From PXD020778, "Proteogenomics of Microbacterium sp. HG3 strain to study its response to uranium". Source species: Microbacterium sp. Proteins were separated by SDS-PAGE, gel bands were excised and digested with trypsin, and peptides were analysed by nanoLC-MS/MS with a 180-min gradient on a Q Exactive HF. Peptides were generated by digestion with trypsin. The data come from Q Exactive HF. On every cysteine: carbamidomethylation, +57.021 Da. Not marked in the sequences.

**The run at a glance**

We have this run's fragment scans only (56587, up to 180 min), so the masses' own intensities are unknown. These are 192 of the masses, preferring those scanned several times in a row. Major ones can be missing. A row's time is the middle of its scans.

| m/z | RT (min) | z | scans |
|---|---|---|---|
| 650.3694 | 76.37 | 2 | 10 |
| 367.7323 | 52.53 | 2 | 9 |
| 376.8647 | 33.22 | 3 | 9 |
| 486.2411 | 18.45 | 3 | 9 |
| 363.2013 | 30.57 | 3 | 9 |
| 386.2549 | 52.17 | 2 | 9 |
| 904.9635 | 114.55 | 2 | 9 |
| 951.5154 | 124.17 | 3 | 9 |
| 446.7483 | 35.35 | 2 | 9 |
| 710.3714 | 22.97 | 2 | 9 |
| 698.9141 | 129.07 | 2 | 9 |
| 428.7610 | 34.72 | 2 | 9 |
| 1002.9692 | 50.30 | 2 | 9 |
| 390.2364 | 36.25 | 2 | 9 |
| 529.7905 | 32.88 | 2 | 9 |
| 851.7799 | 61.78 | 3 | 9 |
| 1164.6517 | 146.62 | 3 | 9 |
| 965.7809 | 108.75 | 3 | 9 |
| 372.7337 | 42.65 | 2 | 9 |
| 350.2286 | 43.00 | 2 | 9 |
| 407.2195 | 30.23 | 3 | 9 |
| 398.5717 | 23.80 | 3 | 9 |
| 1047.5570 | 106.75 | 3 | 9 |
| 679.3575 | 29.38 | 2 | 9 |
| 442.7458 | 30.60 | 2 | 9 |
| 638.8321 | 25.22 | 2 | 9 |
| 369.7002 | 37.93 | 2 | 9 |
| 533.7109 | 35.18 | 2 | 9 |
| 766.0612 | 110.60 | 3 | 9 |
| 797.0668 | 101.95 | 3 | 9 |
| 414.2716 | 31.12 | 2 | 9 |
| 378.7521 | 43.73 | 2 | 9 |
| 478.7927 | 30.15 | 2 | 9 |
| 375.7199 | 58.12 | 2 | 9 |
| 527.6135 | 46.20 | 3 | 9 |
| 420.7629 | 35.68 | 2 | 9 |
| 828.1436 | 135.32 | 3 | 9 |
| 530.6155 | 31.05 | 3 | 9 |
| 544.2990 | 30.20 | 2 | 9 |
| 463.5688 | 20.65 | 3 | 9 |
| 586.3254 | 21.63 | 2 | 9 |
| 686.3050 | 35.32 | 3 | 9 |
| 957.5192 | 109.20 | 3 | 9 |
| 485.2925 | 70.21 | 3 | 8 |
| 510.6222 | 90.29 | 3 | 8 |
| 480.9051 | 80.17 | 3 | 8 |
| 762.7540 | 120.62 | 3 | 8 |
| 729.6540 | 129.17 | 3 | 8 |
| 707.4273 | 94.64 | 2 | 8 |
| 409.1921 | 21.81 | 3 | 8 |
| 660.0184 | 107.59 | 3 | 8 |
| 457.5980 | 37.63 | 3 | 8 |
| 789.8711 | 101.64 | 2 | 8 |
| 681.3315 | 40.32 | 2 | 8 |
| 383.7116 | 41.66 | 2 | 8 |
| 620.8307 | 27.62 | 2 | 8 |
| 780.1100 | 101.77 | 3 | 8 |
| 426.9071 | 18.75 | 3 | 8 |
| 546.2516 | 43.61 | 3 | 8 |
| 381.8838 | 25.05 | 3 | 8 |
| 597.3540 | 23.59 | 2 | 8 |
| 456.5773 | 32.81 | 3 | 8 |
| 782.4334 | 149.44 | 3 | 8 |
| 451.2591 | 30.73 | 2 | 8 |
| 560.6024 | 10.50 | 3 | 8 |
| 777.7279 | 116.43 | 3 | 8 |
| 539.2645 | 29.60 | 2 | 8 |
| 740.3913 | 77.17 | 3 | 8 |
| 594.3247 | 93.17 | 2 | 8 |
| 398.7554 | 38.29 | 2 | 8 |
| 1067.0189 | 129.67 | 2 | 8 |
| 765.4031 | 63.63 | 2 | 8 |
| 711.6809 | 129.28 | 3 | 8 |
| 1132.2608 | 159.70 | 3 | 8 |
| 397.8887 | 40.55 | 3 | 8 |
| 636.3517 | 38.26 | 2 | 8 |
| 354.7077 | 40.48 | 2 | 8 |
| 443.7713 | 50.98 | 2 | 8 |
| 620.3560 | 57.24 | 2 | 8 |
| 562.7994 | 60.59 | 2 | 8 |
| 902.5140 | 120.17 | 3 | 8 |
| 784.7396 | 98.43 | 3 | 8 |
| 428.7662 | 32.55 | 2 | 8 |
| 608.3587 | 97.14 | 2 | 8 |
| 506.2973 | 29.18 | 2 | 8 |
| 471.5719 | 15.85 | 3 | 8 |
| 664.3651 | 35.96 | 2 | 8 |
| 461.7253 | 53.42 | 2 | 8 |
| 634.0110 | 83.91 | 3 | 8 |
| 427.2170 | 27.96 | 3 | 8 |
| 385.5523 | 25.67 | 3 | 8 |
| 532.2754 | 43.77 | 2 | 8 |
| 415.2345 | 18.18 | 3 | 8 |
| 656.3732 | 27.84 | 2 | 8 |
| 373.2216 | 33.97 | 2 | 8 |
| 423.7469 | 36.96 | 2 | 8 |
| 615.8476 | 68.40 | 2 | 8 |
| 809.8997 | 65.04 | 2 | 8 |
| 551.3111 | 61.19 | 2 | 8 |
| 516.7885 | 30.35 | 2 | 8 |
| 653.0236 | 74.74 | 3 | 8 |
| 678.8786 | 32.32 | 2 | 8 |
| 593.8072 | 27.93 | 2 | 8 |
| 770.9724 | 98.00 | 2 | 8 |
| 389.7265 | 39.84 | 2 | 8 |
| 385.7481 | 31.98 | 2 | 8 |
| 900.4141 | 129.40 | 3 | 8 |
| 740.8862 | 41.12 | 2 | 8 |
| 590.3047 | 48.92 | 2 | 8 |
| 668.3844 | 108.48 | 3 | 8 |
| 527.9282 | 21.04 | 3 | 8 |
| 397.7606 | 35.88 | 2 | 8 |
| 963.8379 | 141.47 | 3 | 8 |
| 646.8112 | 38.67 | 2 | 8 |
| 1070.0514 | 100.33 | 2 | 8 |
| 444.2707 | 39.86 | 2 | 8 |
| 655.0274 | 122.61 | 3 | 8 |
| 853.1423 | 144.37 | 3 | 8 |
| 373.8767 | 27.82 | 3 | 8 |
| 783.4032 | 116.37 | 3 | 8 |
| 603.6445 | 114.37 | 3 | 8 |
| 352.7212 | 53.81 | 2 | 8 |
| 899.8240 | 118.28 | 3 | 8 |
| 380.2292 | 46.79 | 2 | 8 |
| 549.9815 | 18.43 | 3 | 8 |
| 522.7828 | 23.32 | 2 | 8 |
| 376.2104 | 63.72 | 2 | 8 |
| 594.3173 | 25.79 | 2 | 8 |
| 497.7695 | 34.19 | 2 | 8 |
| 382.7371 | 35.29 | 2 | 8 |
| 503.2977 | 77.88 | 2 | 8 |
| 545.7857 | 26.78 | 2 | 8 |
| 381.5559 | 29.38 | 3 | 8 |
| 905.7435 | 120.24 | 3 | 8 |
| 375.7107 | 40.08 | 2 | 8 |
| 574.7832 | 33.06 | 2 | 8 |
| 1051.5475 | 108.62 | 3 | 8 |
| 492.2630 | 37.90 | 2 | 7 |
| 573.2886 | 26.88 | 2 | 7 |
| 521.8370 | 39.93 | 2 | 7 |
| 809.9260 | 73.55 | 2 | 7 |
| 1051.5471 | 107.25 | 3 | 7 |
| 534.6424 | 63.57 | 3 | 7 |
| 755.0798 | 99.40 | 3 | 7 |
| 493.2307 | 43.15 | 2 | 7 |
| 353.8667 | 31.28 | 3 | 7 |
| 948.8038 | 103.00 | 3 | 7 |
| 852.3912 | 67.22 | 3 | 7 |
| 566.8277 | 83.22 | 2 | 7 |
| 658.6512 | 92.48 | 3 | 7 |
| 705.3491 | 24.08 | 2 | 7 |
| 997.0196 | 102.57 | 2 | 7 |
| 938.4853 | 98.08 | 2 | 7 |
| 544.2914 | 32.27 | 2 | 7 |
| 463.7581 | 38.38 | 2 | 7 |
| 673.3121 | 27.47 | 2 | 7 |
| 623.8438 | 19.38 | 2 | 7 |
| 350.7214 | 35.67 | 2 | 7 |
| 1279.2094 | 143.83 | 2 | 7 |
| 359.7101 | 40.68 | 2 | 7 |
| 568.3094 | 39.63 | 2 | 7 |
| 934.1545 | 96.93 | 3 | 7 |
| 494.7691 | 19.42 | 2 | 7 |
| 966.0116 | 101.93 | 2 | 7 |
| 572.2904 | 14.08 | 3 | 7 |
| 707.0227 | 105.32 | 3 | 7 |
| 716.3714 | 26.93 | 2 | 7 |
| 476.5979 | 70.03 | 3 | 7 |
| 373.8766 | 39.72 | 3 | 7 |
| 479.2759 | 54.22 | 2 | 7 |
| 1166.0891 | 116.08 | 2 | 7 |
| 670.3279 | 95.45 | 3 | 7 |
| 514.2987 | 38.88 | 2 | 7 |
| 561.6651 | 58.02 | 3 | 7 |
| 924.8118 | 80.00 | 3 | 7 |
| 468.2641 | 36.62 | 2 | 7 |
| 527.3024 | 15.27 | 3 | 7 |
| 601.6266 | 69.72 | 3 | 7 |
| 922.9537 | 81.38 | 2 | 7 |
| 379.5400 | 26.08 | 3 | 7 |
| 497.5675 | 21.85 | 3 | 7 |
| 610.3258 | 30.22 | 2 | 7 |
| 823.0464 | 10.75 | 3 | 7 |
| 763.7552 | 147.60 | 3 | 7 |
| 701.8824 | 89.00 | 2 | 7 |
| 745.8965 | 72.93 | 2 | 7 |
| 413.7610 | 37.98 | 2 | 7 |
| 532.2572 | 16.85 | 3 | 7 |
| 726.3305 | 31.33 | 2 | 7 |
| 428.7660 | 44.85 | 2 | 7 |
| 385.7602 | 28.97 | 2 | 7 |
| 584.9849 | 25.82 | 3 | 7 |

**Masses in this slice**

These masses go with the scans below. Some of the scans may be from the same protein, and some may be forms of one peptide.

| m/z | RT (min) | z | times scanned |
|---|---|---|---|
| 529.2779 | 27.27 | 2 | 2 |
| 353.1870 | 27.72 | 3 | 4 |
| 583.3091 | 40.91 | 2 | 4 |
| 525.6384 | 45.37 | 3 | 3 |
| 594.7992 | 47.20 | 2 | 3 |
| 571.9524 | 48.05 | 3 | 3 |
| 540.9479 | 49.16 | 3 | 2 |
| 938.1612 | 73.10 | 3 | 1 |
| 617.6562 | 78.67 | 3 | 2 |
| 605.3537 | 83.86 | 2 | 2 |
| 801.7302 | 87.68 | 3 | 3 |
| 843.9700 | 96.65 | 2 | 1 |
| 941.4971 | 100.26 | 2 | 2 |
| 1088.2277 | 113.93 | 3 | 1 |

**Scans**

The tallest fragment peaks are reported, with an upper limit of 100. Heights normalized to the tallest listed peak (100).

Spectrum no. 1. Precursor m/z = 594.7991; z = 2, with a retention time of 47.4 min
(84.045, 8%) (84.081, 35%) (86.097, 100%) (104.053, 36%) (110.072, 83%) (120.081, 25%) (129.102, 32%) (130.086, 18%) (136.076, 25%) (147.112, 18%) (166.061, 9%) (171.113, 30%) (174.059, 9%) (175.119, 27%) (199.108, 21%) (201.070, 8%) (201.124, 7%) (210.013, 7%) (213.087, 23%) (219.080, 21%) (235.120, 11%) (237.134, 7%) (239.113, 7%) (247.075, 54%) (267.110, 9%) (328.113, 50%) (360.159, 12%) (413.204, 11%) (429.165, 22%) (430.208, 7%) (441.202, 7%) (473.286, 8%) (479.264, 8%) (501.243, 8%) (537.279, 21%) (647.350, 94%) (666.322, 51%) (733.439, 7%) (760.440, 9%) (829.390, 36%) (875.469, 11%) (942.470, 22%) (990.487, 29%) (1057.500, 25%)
Best hit: TPDDLPAFNAK (0.99)
Protein: Type 1 glutamine amidotransferase (NMQ05_13820, A0ACD4B430, Microbacterium maritypicum)
Assignments: imm. K-NH3 84.08, imm. L/I 86.10, imm. F 120.08, y1-H2O 129.10, y1-NH3 130.09, y1 147.11, a2 171.11, b2 199.11, y2-NH3 201.12, internal PDD 328.11, b4 429.17, internal PAFN 430.21, internal PDDL 441.20, y4 479.26, y6 647.35, y7 760.44, y8 875.47, y9 990.49
Probably mixed in: MDLYEYQAR [z=2] - y1 175.12, b2 247.08, b3 360.16, y4 537.28, y5 666.32, y6 829.39, y7 942.47, y8 1057.50

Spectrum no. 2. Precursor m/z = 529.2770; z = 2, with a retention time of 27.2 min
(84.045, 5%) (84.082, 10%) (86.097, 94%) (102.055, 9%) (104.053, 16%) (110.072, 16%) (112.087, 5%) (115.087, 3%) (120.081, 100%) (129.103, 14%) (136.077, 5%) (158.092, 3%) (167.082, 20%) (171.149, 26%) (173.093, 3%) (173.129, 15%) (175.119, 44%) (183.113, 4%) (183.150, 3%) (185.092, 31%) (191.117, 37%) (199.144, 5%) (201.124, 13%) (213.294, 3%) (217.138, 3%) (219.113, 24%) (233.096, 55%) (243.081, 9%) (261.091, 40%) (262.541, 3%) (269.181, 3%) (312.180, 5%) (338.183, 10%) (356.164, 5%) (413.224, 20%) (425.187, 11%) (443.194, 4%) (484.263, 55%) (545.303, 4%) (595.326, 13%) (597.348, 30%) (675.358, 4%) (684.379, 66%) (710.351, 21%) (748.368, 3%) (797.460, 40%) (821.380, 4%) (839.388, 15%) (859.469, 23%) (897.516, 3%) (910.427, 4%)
Best hit: EMLSIATHR (0.99)
Protein: 23S rRNA (Guanosine(2251)-2'-O)-methyltransferase RlmB (rlmB, A0ACD4B478, Microbacterium maritypicum)
Assignments: imm. E-H2O 84.05, imm. L/I 86.10, a1 102.06, imm. M 104.05, imm. H 110.07, imm. R-NH3 112.09, y1-NH3 158.09, internal AT 173.09, internal LS-CO 173.13, y1 175.12, internal LS-H2O 183.11, internal LS 201.12, a2 233.10, b2-H2O 243.08, b2 261.09, y2 312.18, b3-H2O 356.16, y3 413.22, b4-H2O 443.19, y4 484.26, y5 597.35, y6 684.38, y7 797.46

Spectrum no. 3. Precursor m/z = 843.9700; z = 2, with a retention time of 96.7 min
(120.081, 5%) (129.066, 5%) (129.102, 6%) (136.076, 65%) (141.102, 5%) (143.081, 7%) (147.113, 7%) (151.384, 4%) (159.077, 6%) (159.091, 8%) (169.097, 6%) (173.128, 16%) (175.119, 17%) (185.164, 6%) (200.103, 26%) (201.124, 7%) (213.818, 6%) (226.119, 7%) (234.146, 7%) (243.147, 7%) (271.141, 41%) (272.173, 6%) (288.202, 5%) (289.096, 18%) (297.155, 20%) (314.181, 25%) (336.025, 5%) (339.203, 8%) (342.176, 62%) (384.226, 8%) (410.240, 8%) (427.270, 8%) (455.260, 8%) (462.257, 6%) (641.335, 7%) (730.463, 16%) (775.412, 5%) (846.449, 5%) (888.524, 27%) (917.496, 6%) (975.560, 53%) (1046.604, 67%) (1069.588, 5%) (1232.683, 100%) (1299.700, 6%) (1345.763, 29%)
Best hit: AGAAAIWASGTPVFVLR (0.99)
Protein: HAD-IIA family hydrolase (NMQ05_06760, A0ACD4BAA3, Microbacterium maritypicum)
Assignments: imm. F 120.08, b2 129.07, internal AA 143.08, internal AS 159.08, imm. W 159.09, y1 175.12, b3 200.10, a4 243.15, b4 271.14, y2 288.20, a5 314.18, b5 342.18, b6 455.26, b7 641.34, y6 730.46, y8 888.52, y9 975.56, y10 1046.60, y11 1232.68, y12 1345.76

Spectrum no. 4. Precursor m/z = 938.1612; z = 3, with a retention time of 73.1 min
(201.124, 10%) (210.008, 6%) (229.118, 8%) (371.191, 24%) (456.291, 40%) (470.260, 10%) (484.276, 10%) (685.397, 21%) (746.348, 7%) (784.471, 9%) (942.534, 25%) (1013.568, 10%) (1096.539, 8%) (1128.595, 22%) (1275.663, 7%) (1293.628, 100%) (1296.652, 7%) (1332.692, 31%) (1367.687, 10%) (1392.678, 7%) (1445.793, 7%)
Best hit: VESGARPAGDGVTVAIGFDAGTVTQPLAR (0.90)
Assignments: a2 201.12, b2 229.12, y4 456.29, y6 685.40, y7 784.47, y9 942.53, y10 1013.57, b12 1096.54, y11 1128.60, y12 1275.66, b14 1296.65, y13 1332.69, b15 1367.69, y14 1445.79
Probably mixed in: AAIDLVPLEAHPMDEVR [z=2] - b4 371.19, b5 484.28, y6 746.35, y11 1293.63

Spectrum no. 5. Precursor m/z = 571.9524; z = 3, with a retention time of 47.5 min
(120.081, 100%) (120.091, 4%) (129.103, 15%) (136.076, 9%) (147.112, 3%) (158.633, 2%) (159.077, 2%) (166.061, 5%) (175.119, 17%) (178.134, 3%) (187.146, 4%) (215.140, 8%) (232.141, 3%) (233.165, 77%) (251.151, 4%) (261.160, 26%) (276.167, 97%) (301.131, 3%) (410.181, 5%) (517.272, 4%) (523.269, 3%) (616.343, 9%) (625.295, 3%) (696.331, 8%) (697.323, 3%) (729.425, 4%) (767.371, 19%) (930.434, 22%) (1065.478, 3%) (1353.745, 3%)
Best hit: LFITGNHYAAAYDTR isolated at M+1 (0.98)
Assignments: imm. F 120.08, imm. Y 136.08, internal TG 159.08, y1 175.12, internal IT-CO 187.15, internal IT 215.14, a2 233.17, b2 261.16, y2 276.17, internal HY 301.13, internal TGNH 410.18, y5 625.30, y6 696.33, y7 767.37, y8 930.43

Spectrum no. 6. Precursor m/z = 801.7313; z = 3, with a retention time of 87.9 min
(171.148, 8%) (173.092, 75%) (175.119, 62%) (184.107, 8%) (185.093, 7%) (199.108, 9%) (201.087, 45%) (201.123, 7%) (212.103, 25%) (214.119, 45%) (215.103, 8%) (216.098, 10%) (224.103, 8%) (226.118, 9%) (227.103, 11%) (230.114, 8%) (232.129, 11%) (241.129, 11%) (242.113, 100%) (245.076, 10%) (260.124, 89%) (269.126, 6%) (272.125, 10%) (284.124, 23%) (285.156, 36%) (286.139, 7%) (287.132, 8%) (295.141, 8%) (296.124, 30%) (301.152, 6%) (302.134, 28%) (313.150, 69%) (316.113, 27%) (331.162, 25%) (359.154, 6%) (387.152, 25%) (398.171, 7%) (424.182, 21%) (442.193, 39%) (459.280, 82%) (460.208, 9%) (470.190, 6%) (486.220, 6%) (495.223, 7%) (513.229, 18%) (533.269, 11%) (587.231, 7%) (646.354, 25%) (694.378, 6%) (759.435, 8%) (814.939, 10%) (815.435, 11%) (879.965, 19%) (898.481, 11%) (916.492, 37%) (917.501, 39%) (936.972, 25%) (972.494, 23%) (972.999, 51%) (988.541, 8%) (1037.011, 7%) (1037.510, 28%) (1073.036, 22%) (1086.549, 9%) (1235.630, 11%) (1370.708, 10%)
Best hit: TGTAEADEAAVTALADLTGADQRR (0.90)
Assignments: internal TA 173.09, y1 175.12, internal AE 201.09, internal VT 201.12, internal GTA-H2O 212.10, internal GTA 230.11, a3 232.13, b3-H2O 242.11, internal DE 245.08, b3 260.12, internal AEA 272.13, internal TAE-H2O 284.12, internal TAE 302.13, b4-H2O 313.15, internal EAD 316.11, b4 331.16, internal GTAE 359.15, internal AEAD 387.15, b5-H2O 442.19, y3 459.28, b5 460.21, b6-H2O 513.23, y13++ 694.38, y16++ 814.94, y16++ iso1 815.44, y8-H2O 898.48, y8 916.49, y8 iso1 917.50, y18++ 936.97, y19++ 972.49, y19++ iso1 973.00, y20++ 1037.01, y13-NH3 1370.71

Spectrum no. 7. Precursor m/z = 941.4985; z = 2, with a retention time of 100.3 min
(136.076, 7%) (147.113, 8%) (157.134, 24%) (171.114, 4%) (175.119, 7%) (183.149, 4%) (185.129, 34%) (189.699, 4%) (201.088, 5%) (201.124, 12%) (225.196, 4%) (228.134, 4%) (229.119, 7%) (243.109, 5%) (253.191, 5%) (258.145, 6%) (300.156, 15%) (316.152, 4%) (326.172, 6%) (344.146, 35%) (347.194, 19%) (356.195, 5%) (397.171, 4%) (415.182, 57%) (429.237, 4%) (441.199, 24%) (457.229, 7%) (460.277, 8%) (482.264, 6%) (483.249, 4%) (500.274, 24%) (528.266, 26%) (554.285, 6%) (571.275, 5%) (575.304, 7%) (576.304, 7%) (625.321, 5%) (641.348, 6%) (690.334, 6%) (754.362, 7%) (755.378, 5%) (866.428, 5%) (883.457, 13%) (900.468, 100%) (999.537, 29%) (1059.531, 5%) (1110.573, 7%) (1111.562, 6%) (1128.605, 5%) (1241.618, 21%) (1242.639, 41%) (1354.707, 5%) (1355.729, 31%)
Best hit: ALDDILNQVPIDDIAEK (0.99)
Assignments: y1 147.11, a2 157.13, b2 185.13, internal AE 201.09, internal LD-CO 201.12, internal LN 228.13, internal LD 229.12, internal NQ 243.11, y2-H2O 258.15, b3 300.16, internal PID 326.17, internal LDD 344.15, y3 347.19, internal LNQ 356.20, b4-H2O 397.17, b4 415.18, internal PIDD 441.20, internal LDDI 457.23, y4 460.28, y9++ 500.27, b5 528.27, internal PIDDI 554.29, y5 575.30, internal PIDDIA 625.32, b6 641.35, y6 690.33, b8-NH3 866.43, b8 883.46, y8 900.47, y9 999.54, y10-NH3 1110.57

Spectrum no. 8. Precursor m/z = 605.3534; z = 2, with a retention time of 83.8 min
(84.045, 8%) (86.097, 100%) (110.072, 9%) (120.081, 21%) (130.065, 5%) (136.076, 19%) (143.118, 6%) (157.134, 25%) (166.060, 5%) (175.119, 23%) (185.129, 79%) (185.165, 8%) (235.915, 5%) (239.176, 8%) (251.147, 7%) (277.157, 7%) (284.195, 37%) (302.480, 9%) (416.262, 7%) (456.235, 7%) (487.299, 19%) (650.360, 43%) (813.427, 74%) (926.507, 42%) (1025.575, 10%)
Best hit: LAVLYYALGAR (0.99)
Protein: Alpha/beta hydrolase (NMQ05_09295, A0ACD4B152, Microbacterium maritypicum)
Assignments: imm. L/I 86.10, imm. Y 136.08, a2 157.13, y1 175.12, b2 185.13, internal LY 277.16, b3 284.20, y4 416.26, y5 487.30, y6 650.36, y7 813.43, y8 926.51, y9 1025.58

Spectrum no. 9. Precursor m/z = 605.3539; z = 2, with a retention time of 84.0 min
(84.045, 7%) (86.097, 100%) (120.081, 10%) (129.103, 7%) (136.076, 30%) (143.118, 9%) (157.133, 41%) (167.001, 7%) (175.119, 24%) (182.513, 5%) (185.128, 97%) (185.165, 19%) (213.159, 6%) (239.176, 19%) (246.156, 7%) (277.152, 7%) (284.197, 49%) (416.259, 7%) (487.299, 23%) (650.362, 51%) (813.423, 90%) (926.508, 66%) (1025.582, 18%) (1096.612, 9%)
The same precursor as scan 8 and at about the same time. Recurring here: that scan's b3, y1, y4, y5, y6, y7, y8 and y9.
Best hit: LAVLYYALGAR (0.99)
Protein: Alpha/beta hydrolase (NMQ05_09295, A0ACD4B152, Microbacterium maritypicum)
Assignments: imm. L/I 86.10, imm. Y 136.08, a2 157.13, y1 175.12, b2 185.13, internal VL-CO 185.17, internal VL 213.16, y2 246.16, internal LY 277.15, b3 284.20, y4 416.26, y5 487.30, y6 650.36, y7 813.42, y8 926.51, y9 1025.58, y10 1096.61

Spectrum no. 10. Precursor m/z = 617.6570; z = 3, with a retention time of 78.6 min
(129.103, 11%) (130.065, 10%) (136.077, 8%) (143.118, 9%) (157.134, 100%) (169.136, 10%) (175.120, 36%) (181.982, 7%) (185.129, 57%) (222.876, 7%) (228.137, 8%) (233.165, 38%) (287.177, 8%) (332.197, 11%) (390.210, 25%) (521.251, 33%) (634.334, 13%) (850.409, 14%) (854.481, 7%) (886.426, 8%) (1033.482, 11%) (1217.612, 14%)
Best hit: ALFIGDRLDTDIMGASR (0.90)
Protein: HAD-IIA family hydrolase (NMQ05_06760, A0ACD4BAA3, Microbacterium maritypicum)
Assignments: a2 157.13, y1 175.12, b2 185.13, b3 332.20, y4 390.21, y5 521.25, y6 634.33, y8 850.41, b11 1217.61

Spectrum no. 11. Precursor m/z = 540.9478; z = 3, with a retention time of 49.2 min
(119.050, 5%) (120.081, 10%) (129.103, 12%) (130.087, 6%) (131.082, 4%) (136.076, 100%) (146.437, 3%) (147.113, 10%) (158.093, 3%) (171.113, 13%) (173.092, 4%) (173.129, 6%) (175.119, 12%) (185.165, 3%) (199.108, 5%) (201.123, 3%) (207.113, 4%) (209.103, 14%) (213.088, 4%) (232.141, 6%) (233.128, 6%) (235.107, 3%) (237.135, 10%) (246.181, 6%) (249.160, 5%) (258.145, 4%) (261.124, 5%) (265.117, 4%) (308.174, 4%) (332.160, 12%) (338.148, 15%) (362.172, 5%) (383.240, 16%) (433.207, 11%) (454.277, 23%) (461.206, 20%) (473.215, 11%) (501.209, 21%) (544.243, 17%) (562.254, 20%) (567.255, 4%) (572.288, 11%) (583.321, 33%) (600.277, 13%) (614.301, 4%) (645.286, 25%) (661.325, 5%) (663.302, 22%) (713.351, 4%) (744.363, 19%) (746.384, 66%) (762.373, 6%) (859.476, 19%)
Best hit: TPYAETVIYEAHVK (0.98)
Assignments: y1-H2O 129.10, y1-NH3 130.09, imm. Y 136.08, y1 147.11, a2 171.11, internal TV-CO 173.13, b2 199.11, internal TV 201.12, internal YA-CO 207.11, internal AH 209.10, internal PY-CO 233.13, internal YA 235.11, internal HV 237.14, y2 246.18, internal PY 261.12, internal AHV 308.17, internal PYA 332.16, internal EAH 338.15, b3 362.17, y3 383.24, b4 433.21, y4 454.28, internal PYAE 461.21, internal YEAH 501.21, b5-H2O 544.24, b5 562.25, y5 583.32, b6-H2O 645.29, internal PYAETV 661.33, b6 663.30, b7-H2O 744.36, y6 746.38, b7 762.37, y7 859.48

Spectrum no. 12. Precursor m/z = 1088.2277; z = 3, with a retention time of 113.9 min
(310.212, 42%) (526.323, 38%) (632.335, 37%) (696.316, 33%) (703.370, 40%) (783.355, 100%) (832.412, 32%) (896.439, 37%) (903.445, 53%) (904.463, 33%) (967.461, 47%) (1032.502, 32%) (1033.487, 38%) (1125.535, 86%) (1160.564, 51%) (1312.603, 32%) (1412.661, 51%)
Best hit: ITLYPSQGHSAGPFSALFLLQEAEASEQLR isolated at M+2 (0.60) / other (0.40)
Assignments: b3-H2O 310.21, y5 632.34, y6 703.37, y7 832.41, y8 903.45, y9 1032.50, y10 1160.56

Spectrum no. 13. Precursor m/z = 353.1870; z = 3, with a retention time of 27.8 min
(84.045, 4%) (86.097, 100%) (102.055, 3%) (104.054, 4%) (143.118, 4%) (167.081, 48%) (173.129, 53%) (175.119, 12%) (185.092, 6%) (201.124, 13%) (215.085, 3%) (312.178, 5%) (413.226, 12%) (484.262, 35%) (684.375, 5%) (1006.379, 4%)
Same neutral mass as scan 2, at another charge. Recurring here: that scan's y1, y2, y3, y4 and y6.
Best hit: EMLSIATHR (0.99)
Protein: 23S rRNA (Guanosine(2251)-2'-O)-methyltransferase RlmB (rlmB, A0ACD4B478, Microbacterium maritypicum)
Assignments: imm. E-H2O 84.05, imm. L/I 86.10, a1 102.06, imm. M 104.05, internal LS-CO 173.13, y1 175.12, internal LS 201.12, y2 312.18, y3 413.23, y4 484.26, y6 684.38

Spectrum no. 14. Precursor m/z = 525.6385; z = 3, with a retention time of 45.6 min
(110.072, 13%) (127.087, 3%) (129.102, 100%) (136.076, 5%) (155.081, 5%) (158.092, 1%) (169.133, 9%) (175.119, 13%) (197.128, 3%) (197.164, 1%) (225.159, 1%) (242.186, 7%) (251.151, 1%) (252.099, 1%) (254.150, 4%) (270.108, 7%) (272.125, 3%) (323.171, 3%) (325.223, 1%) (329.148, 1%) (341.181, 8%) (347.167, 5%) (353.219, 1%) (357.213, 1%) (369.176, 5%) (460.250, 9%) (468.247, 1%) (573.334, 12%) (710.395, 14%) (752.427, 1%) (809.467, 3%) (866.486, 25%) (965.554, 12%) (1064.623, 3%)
Best hit: LKDGPVVGVHLLGDR (0.99)
Assignments: imm. H 110.07, internal GP-CO 127.09, internal GP 155.08, y1-NH3 158.09, internal PV-CO 169.13, y1 175.12, internal PV 197.13, b2-NH3 225.16, b2 242.19, internal HL 251.15, internal GPV 254.15, internal DGP 270.11, y3 347.17, internal GPVV 353.22, b3 357.21, internal DGPV 369.18, y4 460.25, y5 573.33, y6 710.40, y7 809.47, y8 866.49, y9 965.55, y10 1064.62

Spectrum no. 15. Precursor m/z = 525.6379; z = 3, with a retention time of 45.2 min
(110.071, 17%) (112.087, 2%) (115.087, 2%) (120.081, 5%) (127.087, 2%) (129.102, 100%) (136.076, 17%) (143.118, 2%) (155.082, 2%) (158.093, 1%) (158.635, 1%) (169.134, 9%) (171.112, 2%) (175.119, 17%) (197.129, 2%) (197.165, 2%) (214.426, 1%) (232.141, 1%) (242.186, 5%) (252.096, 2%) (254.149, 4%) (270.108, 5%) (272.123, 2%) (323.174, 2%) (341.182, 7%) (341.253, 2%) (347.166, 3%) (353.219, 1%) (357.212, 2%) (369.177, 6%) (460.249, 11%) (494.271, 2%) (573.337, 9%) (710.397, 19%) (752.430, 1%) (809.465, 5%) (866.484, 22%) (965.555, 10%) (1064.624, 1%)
Same precursor as scan 14 and at about the same time. Recurring here: scan 14's y3, y4, y5, y6, y7, y8, y9 and y10.
Best hit: LKDGPVVGVHLLGDR (0.99)
Assignments: imm. H 110.07, imm. R-NH3 112.09, y1-NH3 158.09, y1 175.12, b2 242.19, internal GPV 254.15, internal DGP 270.11, y3 347.17, internal GPVV 353.22, b3 357.21, internal DGPV 369.18, y4 460.25, y5 573.34, y6 710.40, y7 809.47, y8 866.48, y9 965.56, y10 1064.62

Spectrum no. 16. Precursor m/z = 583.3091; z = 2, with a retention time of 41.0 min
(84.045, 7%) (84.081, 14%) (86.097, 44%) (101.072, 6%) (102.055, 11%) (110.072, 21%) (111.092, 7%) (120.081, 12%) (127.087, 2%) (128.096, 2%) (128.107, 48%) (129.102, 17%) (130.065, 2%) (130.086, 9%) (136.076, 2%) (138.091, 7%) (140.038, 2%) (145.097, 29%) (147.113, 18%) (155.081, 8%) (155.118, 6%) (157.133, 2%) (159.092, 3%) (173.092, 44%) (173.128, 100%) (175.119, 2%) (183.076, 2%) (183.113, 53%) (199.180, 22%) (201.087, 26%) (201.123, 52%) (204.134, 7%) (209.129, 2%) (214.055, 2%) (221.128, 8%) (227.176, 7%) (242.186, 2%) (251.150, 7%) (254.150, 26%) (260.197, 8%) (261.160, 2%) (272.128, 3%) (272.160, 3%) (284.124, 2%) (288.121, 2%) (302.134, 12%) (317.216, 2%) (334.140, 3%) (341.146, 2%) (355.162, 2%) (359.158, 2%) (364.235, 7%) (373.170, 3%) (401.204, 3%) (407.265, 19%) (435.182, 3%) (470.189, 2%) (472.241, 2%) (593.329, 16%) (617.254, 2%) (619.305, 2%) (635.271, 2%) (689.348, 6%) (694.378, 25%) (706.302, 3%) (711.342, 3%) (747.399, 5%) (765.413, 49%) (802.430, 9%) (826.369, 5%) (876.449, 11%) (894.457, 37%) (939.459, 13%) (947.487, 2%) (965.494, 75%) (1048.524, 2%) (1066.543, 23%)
Best hit: VTAEATGEFLK (0.99)
Assignments: imm. E-H2O 84.05, imm. K-NH3 84.08, imm. L/I 86.10, imm. E 102.06, imm. F 120.08, y1-H2O 129.10, y1-NH3 130.09, internal TA-CO 145.10, y1 147.11, internal TA-H2O 155.08, internal TA 173.09, a2 173.13, internal AE-H2O 183.08, b2-H2O 183.11, internal AE 201.09, b2 201.12, y2-H2O 242.19, b3-H2O 254.15, y2 260.20, internal FL 261.16, b3 272.16, internal TAE-H2O 284.12, internal TGE 288.12, internal TAE 302.13, internal GEF 334.14, internal EATG 359.16, internal TAEA 373.17, b4 401.20, y3 407.27, b5 472.24, y5 593.33, y6 694.38, y7-H2O 747.40, y7 765.41, y8-H2O 876.45, y8 894.46, y9-H2O 947.49, y9 965.49, y10-H2O 1048.52, y10 1066.54

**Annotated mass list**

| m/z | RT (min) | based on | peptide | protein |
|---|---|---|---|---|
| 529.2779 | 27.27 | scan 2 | EMLSIATHR | rlmB |
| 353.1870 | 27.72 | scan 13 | EMLSIATHR | rlmB |
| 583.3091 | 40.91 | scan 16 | VTAEATGEFLK | - |
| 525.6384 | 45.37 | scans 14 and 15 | LKDGPVVGVHLLGDR | - |
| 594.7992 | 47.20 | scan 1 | TPDDLPAFNAK | Type 1 glutamine amidotransferase (A0ACD4B430) |
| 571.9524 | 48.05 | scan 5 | LFITGNHYAAAYDTR isolated at M+1 | - |
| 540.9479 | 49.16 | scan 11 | TPYAETVIYEAHVK | - |
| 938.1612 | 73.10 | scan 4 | VESGARPAGDGVTVAIGFDAGTVTQPLAR | - |
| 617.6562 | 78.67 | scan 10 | ALFIGDRLDTDIMGASR | HAD-IIA family hydrolase (A0ACD4BAA3) |
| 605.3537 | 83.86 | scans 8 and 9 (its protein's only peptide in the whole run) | LAVLYYALGAR | Alpha/beta hydrolase (A0ACD4B152) (rests on one peptide) |
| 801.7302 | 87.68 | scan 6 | TGTAEADEAAVTALADLTGADQRR | - |
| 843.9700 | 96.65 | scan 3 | AGAAAIWASGTPVFVLR | HAD-IIA family hydrolase (A0ACD4BAA3) |
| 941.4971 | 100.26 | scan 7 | ALDDILNQVPIDDIAEK | - |
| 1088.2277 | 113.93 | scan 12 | ITLYPSQGHSAGPFSALFLLQEAEASEQLR isolated at M+2 (uncertain) | - |

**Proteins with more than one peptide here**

- Scans 3 and 10: 2 peptides of HAD-IIA family hydrolase (NMQ05_06760, A0ACD4BAA3, Microbacterium maritypicum). These scans cover residues 220-236 and 316-332 of its 345 residues.